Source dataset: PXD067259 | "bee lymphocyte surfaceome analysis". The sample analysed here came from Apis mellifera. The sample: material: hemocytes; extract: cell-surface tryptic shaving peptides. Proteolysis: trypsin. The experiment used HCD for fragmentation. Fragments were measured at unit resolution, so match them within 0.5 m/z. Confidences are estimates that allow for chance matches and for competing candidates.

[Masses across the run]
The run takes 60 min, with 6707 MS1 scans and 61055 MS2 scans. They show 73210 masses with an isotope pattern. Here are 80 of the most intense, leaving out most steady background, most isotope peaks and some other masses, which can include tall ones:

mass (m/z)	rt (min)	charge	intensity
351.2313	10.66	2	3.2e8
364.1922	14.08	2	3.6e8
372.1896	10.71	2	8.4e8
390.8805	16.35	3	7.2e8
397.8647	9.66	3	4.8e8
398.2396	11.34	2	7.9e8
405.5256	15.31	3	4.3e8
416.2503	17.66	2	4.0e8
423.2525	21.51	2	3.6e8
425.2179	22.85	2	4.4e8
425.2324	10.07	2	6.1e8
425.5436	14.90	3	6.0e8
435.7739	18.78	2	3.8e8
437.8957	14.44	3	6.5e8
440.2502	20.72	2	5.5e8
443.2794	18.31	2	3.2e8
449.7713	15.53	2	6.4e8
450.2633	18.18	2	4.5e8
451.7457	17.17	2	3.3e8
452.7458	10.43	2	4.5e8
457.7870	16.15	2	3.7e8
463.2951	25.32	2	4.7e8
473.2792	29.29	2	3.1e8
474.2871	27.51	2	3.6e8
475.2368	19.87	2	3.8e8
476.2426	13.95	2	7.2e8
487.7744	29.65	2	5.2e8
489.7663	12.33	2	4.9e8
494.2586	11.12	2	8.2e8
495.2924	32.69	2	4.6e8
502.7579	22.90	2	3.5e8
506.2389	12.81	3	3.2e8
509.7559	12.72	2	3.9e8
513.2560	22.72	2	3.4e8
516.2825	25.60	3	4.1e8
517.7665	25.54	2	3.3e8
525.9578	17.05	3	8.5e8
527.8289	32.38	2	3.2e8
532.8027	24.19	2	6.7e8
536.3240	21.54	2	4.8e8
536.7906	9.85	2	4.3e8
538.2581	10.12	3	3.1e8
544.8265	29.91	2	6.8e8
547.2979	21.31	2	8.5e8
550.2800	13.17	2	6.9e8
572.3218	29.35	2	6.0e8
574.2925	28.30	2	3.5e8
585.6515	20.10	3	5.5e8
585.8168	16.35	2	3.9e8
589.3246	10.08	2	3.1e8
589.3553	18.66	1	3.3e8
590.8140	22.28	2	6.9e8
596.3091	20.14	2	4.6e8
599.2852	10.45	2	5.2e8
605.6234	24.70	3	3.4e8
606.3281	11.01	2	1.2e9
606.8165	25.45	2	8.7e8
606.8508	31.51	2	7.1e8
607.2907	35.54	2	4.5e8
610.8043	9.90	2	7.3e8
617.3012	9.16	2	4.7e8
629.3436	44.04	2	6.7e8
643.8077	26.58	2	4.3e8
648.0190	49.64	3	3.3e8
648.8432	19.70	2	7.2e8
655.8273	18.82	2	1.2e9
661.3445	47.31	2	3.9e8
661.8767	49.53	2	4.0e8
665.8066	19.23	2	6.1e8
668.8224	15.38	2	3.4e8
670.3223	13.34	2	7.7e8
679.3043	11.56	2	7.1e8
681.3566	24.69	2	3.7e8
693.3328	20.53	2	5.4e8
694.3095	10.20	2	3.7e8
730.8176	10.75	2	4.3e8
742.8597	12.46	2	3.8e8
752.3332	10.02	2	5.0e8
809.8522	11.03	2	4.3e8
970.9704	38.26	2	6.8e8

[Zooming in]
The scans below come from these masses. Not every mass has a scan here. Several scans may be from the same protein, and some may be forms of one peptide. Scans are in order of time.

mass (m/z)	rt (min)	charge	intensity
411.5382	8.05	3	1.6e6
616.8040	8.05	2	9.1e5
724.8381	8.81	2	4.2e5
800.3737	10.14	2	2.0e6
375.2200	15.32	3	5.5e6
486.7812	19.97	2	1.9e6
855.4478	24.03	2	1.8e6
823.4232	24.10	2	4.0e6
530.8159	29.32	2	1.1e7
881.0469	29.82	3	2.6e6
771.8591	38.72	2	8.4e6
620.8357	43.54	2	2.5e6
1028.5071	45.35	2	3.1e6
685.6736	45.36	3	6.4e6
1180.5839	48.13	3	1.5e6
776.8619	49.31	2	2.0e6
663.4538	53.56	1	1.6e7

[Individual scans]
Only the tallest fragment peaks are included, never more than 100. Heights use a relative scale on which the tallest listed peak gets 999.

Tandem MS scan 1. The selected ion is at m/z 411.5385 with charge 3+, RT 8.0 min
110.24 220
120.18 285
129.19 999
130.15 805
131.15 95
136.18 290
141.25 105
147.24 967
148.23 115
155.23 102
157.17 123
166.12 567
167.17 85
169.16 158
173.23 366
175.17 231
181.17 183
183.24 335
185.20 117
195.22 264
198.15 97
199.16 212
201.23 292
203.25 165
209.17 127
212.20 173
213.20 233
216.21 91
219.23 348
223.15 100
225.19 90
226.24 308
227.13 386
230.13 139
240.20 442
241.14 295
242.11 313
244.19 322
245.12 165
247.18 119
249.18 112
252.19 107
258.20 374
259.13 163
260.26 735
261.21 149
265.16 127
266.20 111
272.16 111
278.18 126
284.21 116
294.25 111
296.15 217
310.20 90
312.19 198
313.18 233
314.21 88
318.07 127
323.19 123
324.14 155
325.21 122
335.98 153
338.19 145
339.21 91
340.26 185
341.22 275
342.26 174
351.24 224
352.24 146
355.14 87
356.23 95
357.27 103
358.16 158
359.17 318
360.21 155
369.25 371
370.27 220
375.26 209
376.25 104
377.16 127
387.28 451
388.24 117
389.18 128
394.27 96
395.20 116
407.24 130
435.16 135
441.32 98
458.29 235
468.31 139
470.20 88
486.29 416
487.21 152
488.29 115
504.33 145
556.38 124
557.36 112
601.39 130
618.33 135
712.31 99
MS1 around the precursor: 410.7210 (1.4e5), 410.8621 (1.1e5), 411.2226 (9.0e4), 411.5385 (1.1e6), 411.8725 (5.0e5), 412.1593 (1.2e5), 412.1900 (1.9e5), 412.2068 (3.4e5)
Identified fragments: y1-H2O 129.19, y1 147.24, b2-H2O 240.20, b2 258.20, y2 260.26, a3 359.17, b3-H2O 369.25, y3 375.26, b3 387.28, b3 13C 388.24, b4-H2O 468.31, b4 486.29, y4 504.33, y5 618.33
Ranked matches:
- KEEVENEDIK [confident]
Source protein: Nucleosome assembly protein 1-like 1 isoform X1 (LOC550824, A0A7M7L9A9)

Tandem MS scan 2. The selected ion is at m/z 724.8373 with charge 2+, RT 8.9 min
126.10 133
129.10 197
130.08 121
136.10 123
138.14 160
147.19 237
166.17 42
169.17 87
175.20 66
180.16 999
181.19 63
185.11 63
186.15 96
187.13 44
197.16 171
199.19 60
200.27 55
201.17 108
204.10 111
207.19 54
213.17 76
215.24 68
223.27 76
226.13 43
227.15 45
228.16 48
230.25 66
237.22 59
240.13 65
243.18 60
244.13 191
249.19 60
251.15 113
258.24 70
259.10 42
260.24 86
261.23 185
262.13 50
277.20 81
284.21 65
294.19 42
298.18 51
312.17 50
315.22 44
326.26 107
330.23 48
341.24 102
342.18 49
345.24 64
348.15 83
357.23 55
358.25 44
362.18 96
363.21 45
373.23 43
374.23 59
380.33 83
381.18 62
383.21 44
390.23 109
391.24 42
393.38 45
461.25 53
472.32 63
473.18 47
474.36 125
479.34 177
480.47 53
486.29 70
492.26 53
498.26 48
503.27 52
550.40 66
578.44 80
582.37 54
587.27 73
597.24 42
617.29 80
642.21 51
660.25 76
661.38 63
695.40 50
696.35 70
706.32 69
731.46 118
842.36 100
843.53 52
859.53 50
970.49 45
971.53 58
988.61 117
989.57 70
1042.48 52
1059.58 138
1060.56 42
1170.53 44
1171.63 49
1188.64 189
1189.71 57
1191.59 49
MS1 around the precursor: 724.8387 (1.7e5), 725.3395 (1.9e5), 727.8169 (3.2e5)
Identified fragments: y1-H2O 129.10, y1 147.19, b2-NH3 244.13, y2 260.24, b2 261.23, a3 362.18, y3 374.23, b3 390.23, b4 461.25, y4 503.27, y5 617.29, y6 731.46, y7 859.53, y8-H2O 970.49, y8-NH3 971.53, y8 988.61, y8 13C 989.57, y9 1059.58, y9 13C 1060.56, y10-H2O 1170.53, y10 1188.64, y10 13C 1189.71
Ranked matches:
- LM[+15.9949]EAEQNNENIK [confident]
Source protein: M-phase phosphoprotein 6 (726279, A0A7M7FZY1)

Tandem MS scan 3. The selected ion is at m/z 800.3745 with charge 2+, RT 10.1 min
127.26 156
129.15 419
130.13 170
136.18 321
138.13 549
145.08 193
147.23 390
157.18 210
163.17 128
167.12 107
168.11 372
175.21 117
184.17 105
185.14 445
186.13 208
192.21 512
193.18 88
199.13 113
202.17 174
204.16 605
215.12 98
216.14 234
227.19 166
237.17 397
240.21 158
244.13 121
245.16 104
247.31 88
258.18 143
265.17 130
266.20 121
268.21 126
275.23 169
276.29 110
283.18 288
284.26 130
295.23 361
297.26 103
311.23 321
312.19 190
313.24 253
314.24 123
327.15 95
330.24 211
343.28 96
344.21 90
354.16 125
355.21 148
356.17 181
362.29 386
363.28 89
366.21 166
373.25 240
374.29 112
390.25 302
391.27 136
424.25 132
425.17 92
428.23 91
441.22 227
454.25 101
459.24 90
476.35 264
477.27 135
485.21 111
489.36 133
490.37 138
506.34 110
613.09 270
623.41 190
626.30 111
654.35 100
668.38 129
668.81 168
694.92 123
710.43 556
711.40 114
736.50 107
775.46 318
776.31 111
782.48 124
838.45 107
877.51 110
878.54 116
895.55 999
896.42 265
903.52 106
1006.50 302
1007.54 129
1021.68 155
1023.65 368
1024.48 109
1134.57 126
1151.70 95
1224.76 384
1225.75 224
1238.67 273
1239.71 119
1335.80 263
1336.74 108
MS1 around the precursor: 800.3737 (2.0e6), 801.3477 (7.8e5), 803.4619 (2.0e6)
Identified fragments: y1-H2O 129.15, y1 147.23, a2 237.17, b2-H2O 247.31, b2 265.17, y3 275.23, y4 or b3 362.29, y5 476.35, y6 623.41, y13 2+ 668.38, y7 710.43, y7 13C 711.40, y8 838.45, y9-H2O 877.51, y9-NH3 878.54, y9 895.55, y9 13C 896.42, y10 1023.65, y10 13C 1024.48, y11 1151.70, y12 or b11 1238.67, y13 1335.80, y13 13C 1336.74
Ranked matches:
- YTPSQQGQSFNSGAK [confident]
Source protein: Puff-specific protein Bx42 (LOC551225, A0A7M7TFT1)

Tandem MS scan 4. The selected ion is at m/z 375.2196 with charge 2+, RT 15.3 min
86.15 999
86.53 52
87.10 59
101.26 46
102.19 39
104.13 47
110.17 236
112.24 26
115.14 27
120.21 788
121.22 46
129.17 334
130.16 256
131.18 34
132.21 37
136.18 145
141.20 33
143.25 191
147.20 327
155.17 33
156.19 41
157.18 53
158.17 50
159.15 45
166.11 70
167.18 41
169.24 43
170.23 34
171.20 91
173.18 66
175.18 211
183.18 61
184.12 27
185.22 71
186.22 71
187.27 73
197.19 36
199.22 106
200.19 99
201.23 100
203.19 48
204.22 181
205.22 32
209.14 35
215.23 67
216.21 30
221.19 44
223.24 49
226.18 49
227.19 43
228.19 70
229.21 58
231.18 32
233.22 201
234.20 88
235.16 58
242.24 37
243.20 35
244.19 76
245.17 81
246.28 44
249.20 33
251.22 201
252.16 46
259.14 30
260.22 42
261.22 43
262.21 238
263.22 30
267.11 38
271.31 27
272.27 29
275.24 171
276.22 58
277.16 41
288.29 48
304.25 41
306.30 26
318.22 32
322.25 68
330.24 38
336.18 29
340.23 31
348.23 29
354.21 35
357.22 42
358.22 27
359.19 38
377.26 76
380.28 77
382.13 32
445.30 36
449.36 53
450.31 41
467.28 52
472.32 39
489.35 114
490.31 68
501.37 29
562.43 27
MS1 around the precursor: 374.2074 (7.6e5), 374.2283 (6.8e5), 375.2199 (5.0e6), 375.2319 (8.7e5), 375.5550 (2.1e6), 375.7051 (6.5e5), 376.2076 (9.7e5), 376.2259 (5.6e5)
Identified fragments: none
Ranked matches: no confident match

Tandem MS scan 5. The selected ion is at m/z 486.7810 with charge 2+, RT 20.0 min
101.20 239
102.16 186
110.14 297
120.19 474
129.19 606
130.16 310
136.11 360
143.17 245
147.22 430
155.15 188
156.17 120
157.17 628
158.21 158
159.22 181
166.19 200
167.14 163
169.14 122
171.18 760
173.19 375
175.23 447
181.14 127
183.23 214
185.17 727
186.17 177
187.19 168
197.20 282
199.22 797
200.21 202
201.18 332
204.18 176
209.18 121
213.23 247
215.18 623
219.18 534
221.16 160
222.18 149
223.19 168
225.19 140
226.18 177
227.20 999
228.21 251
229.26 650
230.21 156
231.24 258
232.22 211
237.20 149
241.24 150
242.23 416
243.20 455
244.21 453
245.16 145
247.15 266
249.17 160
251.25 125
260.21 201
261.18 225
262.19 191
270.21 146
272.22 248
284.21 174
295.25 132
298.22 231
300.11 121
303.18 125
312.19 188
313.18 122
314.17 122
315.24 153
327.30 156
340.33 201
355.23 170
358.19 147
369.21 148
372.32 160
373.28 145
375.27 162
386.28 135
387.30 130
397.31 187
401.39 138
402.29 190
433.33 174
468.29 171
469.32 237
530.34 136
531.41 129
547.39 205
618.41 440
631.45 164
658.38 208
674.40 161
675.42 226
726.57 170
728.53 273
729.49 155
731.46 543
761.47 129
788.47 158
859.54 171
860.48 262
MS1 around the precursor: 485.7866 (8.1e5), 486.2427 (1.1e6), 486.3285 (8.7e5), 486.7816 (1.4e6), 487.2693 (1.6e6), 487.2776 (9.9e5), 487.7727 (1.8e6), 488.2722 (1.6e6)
Identified fragments: a1 101.20, y1-H2O 129.19, y1 147.22, b2-NH3 225.19, y2-H2O 226.18, b2 242.23, a3 327.30, b3 355.23, y3 358.19, b4 468.29, y5 618.41, y6 731.46
Ranked matches:
- QLIIM[+15.9949]NPK [likely]
- LQIIM[+15.9949]NPK [unlikely]
Source protein: non-specific serine/threonine protein kinase (LOC409821, A0A7M7KXL5), if the peptide is right

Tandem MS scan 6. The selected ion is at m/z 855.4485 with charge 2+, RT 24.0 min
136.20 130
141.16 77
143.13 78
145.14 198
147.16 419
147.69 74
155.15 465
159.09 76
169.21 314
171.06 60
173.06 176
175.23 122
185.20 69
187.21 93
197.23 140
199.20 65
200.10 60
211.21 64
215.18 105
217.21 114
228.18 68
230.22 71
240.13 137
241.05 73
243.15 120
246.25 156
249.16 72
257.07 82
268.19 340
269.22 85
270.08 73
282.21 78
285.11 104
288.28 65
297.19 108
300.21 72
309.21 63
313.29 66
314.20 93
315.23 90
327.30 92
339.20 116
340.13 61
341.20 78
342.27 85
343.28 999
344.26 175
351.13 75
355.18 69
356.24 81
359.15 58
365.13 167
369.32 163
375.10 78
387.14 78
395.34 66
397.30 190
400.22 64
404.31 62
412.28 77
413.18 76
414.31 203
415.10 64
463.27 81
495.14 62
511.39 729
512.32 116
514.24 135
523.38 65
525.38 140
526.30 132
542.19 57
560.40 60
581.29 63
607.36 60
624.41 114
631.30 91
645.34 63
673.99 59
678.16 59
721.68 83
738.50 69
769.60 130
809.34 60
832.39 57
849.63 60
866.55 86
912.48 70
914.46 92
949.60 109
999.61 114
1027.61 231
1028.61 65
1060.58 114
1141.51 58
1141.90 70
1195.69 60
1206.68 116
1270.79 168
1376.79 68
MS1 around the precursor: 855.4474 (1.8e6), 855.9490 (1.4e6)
Identified fragments: a2 145.14, y1 147.16, b2-H2O 155.15, b2 173.06, y2-H2O 228.18, y2 246.25, b4-H2O 309.21, b4 327.30, y3 343.28, y4-NH3 397.30, a5 412.28, y4 414.31, y5 511.39, y5 13C 512.32, y6-NH3 607.36, y6 624.41, y7 738.50, y14 2+ 769.60, y8 866.55, y11 1270.79
Ranked matches:
- TAPGIEQM[+15.9949]QNLPAPVK [confident]
Source protein: Nucleosome assembly protein 1-like 1 isoform X1 (LOC550824, A0A7M7L9A9)

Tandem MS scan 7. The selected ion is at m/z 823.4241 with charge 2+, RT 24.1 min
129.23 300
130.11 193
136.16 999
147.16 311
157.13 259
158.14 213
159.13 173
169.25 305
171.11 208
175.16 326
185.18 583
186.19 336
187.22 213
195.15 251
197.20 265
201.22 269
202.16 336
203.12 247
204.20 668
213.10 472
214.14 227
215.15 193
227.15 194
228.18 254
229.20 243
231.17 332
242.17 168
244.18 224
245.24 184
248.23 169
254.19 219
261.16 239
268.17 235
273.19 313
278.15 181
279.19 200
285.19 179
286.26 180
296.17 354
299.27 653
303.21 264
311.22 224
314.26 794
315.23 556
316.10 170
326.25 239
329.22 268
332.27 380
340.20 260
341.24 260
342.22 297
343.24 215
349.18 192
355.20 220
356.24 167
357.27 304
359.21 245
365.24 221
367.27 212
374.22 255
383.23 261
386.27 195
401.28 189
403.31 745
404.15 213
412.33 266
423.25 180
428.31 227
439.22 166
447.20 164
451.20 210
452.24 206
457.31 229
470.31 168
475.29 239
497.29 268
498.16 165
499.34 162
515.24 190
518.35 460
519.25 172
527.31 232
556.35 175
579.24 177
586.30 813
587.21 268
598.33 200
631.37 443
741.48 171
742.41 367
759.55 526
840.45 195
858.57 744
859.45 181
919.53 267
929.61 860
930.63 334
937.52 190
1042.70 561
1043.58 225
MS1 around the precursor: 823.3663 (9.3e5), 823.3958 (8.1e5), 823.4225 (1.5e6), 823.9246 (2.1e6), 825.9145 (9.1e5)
Identified fragments: y1-H2O 129.23, y1 147.16, y2 204.20, b2-H2O 213.10, b2 231.17, b3-H2O or y3-H2O 314.26, y3 or b3 332.27, y4-NH3 386.27, b4-H2O 401.28, y4 403.31, y4 13C 404.15, b5-H2O 515.24, y5 518.35, y5 13C 519.25, b6-H2O 586.30, b6-H2O 13C 587.21, y6 631.37, y7-H2O 741.48, y7 759.55, y8 858.57, y8 13C 859.45, y9 929.61, y9 13C 930.63, y10 1042.70, y10 13C 1043.58
Ranked matches:
- ETTSNALAVQLDAQGK [confident]
Source protein: Puff-specific protein Bx42 (LOC551225, A0A7M7TFT1)

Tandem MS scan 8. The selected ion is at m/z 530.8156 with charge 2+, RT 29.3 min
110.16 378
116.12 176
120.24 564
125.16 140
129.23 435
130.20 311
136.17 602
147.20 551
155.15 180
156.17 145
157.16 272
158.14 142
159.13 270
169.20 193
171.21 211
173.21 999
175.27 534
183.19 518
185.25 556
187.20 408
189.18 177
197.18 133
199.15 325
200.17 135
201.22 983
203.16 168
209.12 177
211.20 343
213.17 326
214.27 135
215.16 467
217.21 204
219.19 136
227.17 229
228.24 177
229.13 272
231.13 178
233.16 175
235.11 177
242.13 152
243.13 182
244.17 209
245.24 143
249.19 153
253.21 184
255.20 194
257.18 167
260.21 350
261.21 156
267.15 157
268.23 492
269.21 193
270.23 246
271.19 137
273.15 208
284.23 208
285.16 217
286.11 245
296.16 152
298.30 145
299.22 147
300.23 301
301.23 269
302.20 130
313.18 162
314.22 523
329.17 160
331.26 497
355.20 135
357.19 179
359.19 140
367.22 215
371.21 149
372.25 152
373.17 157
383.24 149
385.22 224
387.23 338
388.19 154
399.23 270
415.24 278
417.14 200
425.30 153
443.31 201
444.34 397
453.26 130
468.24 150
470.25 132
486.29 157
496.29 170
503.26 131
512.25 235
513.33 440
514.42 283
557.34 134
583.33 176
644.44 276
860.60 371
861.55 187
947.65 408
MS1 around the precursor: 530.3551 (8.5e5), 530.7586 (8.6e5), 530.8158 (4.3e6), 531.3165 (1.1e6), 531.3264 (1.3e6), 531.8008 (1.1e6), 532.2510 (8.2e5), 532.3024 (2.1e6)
Identified fragments: y1-H2O 129.23, y1 147.20, a2 173.21, b2-H2O 183.19, b2 201.22, a3 or y2 260.21, b3-H2O 270.23, y3 331.26, y7 2+ 387.23, b4-H2O 399.23, y4 444.34, b5-H2O 486.29, y6 644.44, y8 860.60, y8 13C 861.55, y9 947.65
Ranked matches:
- LSSESILAIK [confident]
Source protein: Enoyl-CoA delta isomerase 3, peroxisomal (552143, A0A7M7RAM3)

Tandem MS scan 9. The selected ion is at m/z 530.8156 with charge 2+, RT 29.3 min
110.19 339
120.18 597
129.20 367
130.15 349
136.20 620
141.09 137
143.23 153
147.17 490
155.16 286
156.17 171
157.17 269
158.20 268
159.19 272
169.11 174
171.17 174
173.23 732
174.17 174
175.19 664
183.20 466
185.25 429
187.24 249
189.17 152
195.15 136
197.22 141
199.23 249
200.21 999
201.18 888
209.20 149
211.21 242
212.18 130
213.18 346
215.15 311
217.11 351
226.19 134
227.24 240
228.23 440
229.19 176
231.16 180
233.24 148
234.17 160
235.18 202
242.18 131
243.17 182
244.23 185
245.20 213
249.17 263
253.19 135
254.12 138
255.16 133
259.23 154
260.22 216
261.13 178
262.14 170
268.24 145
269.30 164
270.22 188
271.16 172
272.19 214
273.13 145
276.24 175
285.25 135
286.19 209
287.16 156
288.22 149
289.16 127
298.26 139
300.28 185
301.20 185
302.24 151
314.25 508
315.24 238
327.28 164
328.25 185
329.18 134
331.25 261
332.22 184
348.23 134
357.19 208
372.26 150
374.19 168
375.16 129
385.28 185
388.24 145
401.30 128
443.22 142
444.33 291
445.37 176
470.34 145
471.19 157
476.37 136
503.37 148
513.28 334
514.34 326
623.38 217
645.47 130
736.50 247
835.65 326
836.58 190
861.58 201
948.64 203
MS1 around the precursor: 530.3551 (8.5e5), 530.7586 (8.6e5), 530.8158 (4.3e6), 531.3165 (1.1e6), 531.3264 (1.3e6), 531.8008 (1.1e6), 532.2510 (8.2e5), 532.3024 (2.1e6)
Same precursor as scan 8 and at about the same time. Recurring here: that scan's y1, y3 and y4.
Identified fragments: y1-H2O 129.20, y1 147.17, a2 173.23, b2-H2O 183.20, y2-H2O 242.18, y2 or a3 260.22, b3-H2O 270.22, y3 331.25, y4 444.33
Ranked matches:
- LSSESILAIK [confident]
Source protein: Enoyl-CoA delta isomerase 3, peroxisomal (552143, A0A7M7RAM3)

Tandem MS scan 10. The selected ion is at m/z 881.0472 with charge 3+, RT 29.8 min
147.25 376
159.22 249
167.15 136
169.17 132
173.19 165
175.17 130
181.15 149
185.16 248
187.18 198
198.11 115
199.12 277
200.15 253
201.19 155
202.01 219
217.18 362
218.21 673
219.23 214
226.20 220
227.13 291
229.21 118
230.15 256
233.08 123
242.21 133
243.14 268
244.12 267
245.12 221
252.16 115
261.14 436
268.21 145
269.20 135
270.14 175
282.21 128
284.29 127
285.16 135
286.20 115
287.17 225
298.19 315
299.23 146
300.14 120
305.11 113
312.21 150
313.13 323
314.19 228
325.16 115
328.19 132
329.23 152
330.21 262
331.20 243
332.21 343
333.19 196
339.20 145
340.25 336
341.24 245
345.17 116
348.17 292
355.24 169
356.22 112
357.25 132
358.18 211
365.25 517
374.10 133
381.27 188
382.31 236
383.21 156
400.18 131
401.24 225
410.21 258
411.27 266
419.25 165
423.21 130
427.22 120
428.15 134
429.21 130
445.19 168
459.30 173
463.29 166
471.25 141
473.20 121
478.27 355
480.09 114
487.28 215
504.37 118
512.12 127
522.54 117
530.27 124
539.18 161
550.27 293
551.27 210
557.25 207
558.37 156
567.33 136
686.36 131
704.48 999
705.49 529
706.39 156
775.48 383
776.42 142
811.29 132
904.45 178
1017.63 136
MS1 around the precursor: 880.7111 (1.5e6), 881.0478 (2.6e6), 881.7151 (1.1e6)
Identified fragments: y1 147.25, y2 218.21, b4 358.18, y3 365.25, b5-H2O 427.22, b5-NH3 428.15, b5 445.19, y4 478.27, b6-NH3 557.25, y6 704.48, y6 13C 705.49, y7 775.48, y7 13C 776.42, y9 1017.63
Ranked matches:
- AGDNSEMESVEDEDDNKAPELFAK via the M+1 peak [confident]
Source protein: Nucleosome assembly protein 1-like 1 isoform X1 (LOC550824, A0A7M7L9A9)

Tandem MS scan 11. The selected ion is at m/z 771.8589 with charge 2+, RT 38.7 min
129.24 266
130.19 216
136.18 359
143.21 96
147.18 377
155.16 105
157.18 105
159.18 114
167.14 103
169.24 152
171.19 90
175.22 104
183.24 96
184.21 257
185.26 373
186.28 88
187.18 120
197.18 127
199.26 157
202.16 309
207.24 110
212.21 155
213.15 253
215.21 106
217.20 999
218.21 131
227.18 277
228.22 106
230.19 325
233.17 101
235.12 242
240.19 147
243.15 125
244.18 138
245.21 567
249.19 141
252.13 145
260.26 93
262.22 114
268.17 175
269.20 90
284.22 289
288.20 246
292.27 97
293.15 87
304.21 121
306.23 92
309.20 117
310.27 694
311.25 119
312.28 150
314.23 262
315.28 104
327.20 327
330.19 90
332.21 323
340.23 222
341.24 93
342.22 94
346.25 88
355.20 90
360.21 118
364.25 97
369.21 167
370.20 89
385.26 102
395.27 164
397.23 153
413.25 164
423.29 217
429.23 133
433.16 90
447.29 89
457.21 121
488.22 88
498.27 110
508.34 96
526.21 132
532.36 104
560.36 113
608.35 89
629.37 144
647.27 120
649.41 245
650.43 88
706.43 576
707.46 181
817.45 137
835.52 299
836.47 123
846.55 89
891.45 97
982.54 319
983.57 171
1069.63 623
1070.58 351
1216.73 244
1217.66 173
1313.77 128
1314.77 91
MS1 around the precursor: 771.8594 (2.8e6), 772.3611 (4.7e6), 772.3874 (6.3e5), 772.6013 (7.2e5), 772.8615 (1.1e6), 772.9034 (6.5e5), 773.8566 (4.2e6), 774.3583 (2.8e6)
Identified fragments: immonium Y 136.18, y1 147.18, a2 202.16, b2-H2O 212.21, b2-NH3 213.15, b2 230.19, y2-H2O 292.27, b3-H2O 309.20, y2 310.27, b3 327.20, y3 423.29, b4-NH3 457.21, y5 649.41, y5 13C 650.43, y6 706.43, y6 13C 707.46, y7-H2O 817.45, y7 835.52, y7 13C 836.47, y8 982.54, y8 13C 983.57, y9 1069.63, y9 13C 1070.58, y10 1216.73, y10 13C 1217.66, y11 1313.77, y11 13C 1314.77
Ranked matches:
- NDPFSFEGPEIYK [confident]
Source protein: Nucleosome assembly protein 1-like 1 isoform X1 (LOC550824, A0A7M7L9A9)

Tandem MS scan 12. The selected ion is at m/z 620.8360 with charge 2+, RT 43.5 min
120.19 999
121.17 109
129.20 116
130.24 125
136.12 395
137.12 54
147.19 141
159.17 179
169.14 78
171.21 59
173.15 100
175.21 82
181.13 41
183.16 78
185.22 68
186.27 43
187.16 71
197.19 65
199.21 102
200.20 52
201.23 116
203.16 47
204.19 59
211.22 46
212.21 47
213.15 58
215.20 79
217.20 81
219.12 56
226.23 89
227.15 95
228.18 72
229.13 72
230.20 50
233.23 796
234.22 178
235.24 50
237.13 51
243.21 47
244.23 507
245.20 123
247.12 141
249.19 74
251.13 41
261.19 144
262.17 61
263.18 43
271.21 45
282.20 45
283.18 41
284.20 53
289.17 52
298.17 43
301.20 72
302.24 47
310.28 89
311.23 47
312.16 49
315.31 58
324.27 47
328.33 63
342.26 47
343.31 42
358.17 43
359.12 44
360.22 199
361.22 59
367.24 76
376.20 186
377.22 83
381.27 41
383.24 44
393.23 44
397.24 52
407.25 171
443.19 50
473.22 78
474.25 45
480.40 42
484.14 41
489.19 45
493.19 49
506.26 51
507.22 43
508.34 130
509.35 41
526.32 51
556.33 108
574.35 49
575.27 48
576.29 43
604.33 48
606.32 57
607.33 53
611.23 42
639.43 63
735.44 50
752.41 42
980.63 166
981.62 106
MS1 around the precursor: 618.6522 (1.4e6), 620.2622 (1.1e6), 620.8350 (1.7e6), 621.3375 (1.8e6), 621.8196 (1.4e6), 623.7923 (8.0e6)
Identified fragments: y1-H2O 129.20, y1-NH3 130.24, immonium Y 136.12, y1 147.19, y2-H2O 226.23, y2-NH3 227.15, a2 233.23, b2-H2O 243.21, y2 244.23, b2 261.19, b3-H2O 358.17, b3 376.20, y3 407.25, b4-H2O 489.19, y4 508.34, y4 13C 509.35, y8 980.63, y8 13C 981.62
Ranked matches:
- FIDMLITYPK [confident]
Source protein: Enoyl-CoA delta isomerase 3, peroxisomal (552143, A0A7M7RAM3)

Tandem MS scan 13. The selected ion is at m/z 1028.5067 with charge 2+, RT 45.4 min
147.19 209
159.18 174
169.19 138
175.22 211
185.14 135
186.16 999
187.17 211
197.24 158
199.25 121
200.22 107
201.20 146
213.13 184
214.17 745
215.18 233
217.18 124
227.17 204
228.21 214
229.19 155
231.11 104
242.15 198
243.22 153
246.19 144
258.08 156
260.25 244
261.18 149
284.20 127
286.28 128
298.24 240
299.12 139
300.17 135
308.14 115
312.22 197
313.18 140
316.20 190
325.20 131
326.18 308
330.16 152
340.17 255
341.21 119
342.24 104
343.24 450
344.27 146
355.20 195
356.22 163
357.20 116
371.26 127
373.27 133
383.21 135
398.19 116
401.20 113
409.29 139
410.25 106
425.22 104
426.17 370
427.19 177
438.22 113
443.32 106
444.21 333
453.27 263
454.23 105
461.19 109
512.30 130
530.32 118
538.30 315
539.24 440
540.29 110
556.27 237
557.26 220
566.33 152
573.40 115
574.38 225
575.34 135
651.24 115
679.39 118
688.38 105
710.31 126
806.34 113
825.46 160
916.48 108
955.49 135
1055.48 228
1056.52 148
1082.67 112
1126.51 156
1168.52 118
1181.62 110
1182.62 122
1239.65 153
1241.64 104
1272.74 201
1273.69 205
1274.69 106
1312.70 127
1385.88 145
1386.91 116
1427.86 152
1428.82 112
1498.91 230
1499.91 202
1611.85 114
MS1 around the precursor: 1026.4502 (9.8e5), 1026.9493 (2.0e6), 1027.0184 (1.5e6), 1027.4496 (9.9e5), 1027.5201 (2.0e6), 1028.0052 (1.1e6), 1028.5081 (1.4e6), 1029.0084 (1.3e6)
Identified fragments: y1 147.19, a2 186.16, b2-NH3 197.24, b2 214.17, y2 260.25, b3-H2O 325.20, b3-NH3 326.18, b3 343.24, y3 373.27, b4-H2O 426.17, b4 444.21, b5-H2O 539.24, y5 573.40, y6 688.38, y7 825.46, b9-H2O 955.49, y9 1082.67, y10 1181.62, y11 1312.70, y12 1427.86, y12 13C 1428.82, y13 1498.91, y13 13C 1499.91, y14 1611.85
Ranked matches:
- NVETLADMVQEHDEAILK via the M+1 peak [probable]
Source protein: Nucleosome assembly protein 1-like 1 isoform X1 (LOC550824, A0A7M7L9A9)

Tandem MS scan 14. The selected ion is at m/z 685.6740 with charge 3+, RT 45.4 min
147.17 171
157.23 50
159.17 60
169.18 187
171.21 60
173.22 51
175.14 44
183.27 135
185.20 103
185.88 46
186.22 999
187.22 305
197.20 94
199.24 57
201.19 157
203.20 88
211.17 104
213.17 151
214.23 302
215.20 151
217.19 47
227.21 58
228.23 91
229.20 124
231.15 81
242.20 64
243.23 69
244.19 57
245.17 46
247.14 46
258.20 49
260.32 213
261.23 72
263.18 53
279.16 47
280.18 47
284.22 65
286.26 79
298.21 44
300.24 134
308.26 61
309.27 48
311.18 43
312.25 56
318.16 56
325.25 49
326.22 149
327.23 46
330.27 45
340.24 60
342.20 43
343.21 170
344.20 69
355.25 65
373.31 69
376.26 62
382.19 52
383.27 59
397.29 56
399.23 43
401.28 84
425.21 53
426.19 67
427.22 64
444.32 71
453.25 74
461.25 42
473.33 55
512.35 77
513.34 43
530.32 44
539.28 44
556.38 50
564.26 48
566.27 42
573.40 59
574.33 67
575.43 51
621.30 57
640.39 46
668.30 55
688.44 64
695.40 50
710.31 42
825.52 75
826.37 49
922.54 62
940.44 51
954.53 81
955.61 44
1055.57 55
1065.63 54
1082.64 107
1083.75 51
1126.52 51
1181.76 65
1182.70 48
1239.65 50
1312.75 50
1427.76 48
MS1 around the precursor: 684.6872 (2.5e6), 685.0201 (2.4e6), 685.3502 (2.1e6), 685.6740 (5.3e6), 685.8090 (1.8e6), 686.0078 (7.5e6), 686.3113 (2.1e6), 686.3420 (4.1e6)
Identified fragments: y1 147.17, a2 186.22, b2-NH3 197.20, b2 214.23, y2-NH3 243.23, y2 260.32, b3-H2O 325.25, b3-NH3 326.22, b3 343.21, y3 373.31, y5-NH3 556.38, y5 573.40, y6 688.44, y7 825.52, y7 13C 826.37, y8 954.53, y8 13C 955.61, y9 1082.64, y9 13C 1083.75, y10 1181.76, y10 13C 1182.70, y11 1312.75, y12 1427.76
Ranked matches:
- NVETLADMVQEHDEAILK [confident]
Source protein: Nucleosome assembly protein 1-like 1 isoform X1 (LOC550824, A0A7M7L9A9)

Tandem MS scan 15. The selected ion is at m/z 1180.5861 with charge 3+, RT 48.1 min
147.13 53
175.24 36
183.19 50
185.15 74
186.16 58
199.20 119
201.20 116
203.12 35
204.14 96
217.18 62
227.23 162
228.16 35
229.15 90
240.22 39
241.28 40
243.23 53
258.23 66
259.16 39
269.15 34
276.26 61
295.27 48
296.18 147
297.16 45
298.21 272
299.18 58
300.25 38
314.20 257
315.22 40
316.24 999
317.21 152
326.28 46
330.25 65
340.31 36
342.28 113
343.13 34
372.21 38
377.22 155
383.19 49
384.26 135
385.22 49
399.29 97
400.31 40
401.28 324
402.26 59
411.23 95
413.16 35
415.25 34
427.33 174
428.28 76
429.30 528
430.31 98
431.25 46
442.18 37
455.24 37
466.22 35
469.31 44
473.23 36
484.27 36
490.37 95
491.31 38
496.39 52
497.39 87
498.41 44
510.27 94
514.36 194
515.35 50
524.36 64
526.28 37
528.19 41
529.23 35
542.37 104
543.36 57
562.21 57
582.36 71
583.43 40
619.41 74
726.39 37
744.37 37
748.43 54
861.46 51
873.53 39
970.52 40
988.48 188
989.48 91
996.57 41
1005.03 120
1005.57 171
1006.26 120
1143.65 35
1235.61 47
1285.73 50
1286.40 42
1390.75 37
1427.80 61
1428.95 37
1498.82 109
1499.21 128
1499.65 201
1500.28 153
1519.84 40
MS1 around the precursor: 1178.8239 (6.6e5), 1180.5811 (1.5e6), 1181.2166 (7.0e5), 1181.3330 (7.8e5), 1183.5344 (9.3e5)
Identified fragments: y1 147.13, b2-H2O 183.19, b2 201.20, y2-H2O 258.23, y2 276.26, b3-H2O 298.21, b3 316.24, y3 377.22, a4 401.28, b4-H2O 411.23, b4 429.30, b4 13C 430.31, y4 490.37, y4 13C 491.31, a5 514.36, b5-H2O 524.36, b5 542.37, y5 619.41, b7 726.39, y6 748.43, y7 861.46, y17 2+ 1005.03, y12 1427.80, y12 13C 1428.95, y26 2+ 1499.21
Ranked matches:
- LSDLLPSEITSEEDPSLQRPPNEEIEELTEK via the M+2 peak [likely]
- LSDLLPSEITSEEDPSLQRPPN[+0.9840]EEIEELTEK via the M+1 peak [unlikely]
- LSDLLPSEITSEEDPSLQ[+0.9840]RPPNEEIEELTEK via the M+1 peak [unlikely]
Source protein: Puff-specific protein Bx42 (LOC551225, A0A7M7TFT1)

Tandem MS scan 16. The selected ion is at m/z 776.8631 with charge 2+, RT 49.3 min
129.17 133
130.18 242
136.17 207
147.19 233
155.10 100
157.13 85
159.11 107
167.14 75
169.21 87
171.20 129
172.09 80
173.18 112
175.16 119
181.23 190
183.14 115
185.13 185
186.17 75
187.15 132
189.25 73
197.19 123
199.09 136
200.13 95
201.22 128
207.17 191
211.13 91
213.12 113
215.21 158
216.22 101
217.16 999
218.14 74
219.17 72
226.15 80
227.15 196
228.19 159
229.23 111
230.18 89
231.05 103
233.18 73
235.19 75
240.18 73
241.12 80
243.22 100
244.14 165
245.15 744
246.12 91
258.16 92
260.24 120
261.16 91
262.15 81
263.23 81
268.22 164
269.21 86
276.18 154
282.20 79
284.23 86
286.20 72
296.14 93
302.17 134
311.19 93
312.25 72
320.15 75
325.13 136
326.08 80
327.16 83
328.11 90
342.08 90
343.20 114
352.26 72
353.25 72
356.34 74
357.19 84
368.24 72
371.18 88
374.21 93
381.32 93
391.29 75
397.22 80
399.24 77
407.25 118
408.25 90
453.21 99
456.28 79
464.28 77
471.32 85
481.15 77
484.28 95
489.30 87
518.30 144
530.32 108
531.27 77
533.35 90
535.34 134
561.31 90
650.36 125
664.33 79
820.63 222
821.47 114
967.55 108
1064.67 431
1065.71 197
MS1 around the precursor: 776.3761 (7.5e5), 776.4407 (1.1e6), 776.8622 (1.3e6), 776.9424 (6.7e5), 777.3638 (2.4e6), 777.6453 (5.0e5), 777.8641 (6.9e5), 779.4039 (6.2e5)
Identified fragments: y1-H2O 129.17, y1-NH3 130.18, y1 147.19, a2 217.16, b2-H2O 227.15, y2-NH3 243.22, b2 245.15, y2 260.24, b3 374.21, y3 407.25, b4 489.30, y4 535.34, y5 650.36, y7 820.63, y7 13C 821.47, y8 967.55, y9 1064.67, y9 13C 1065.71
Ranked matches:
- DEEDPFGLDQFLK [confident]
Source protein: Puff-specific protein Bx42 (LOC551225, A0A7M7TFT1)

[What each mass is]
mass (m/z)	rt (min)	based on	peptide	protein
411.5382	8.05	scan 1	KEEVENEDIK	Nucleosome assembly protein 1-like 1 isoform X1 (A0A7M7L9A9)
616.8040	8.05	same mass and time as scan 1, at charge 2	KEEVENEDIK	Nucleosome assembly protein 1-like 1 isoform X1 (A0A7M7L9A9)
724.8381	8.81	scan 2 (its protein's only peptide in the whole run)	LM[+15.9949]EAEQNNENIK	M-phase phosphoprotein 6 (A0A7M7FZY1) (rests on one peptide)
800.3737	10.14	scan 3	YTPSQQGQSFNSGAK	Puff-specific protein Bx42 (A0A7M7TFT1)
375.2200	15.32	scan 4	no label	-
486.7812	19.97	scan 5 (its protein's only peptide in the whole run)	QLIIM[+15.9949]NPK (uncertain)	non-specific serine/threonine protein kinase (A0A7M7KXL5), if the peptide is right (rests on one peptide)
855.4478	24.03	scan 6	TAPGIEQM[+15.9949]QNLPAPVK	Nucleosome assembly protein 1-like 1 isoform X1 (A0A7M7L9A9)
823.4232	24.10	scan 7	ETTSNALAVQLDAQGK	Puff-specific protein Bx42 (A0A7M7TFT1)
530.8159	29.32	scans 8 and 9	LSSESILAIK	Enoyl-CoA delta isomerase 3, peroxisomal (A0A7M7RAM3)
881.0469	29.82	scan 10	AGDNSEMESVEDEDDNKAPELFAK via the M+1 peak	Nucleosome assembly protein 1-like 1 isoform X1 (A0A7M7L9A9)
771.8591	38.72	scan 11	NDPFSFEGPEIYK	Nucleosome assembly protein 1-like 1 isoform X1 (A0A7M7L9A9)
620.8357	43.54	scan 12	FIDMLITYPK	Enoyl-CoA delta isomerase 3, peroxisomal (A0A7M7RAM3)
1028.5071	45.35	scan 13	NVETLADMVQEHDEAILK via the M+1 peak	Nucleosome assembly protein 1-like 1 isoform X1 (A0A7M7L9A9)
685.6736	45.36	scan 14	NVETLADMVQEHDEAILK	Nucleosome assembly protein 1-like 1 isoform X1 (A0A7M7L9A9)
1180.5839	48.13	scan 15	LSDLLPSEITSEEDPSLQRPPNEEIEELTEK via the M+2 peak (uncertain)	Puff-specific protein Bx42 (A0A7M7TFT1)
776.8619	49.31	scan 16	DEEDPFGLDQFLK	Puff-specific protein Bx42 (A0A7M7TFT1)
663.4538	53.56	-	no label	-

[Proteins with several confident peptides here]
- Scans 1, 6, 10, 11, 13 and 14: 5 peptides of Nucleosome assembly protein 1-like 1 isoform X1 (LOC550824, A0A7M7L9A9). These scans cover residues 8-31, 46-61, 147-156, 168-185 and 231-243 of its 387 residues.
- Scans 3, 7, 15 and 16: 4 peptides of Puff-specific protein Bx42 (LOC551225, A0A7M7TFT1). These scans cover residues 82-97, 118-148, 181-195 and 498-510 of its 542 residues.
- Scans 8, 9 and 12: 2 peptides of Enoyl-CoA delta isomerase 3, peroxisomal (552143, A0A7M7RAM3). These scans cover residues 92-101 and 204-213 of its 258 residues.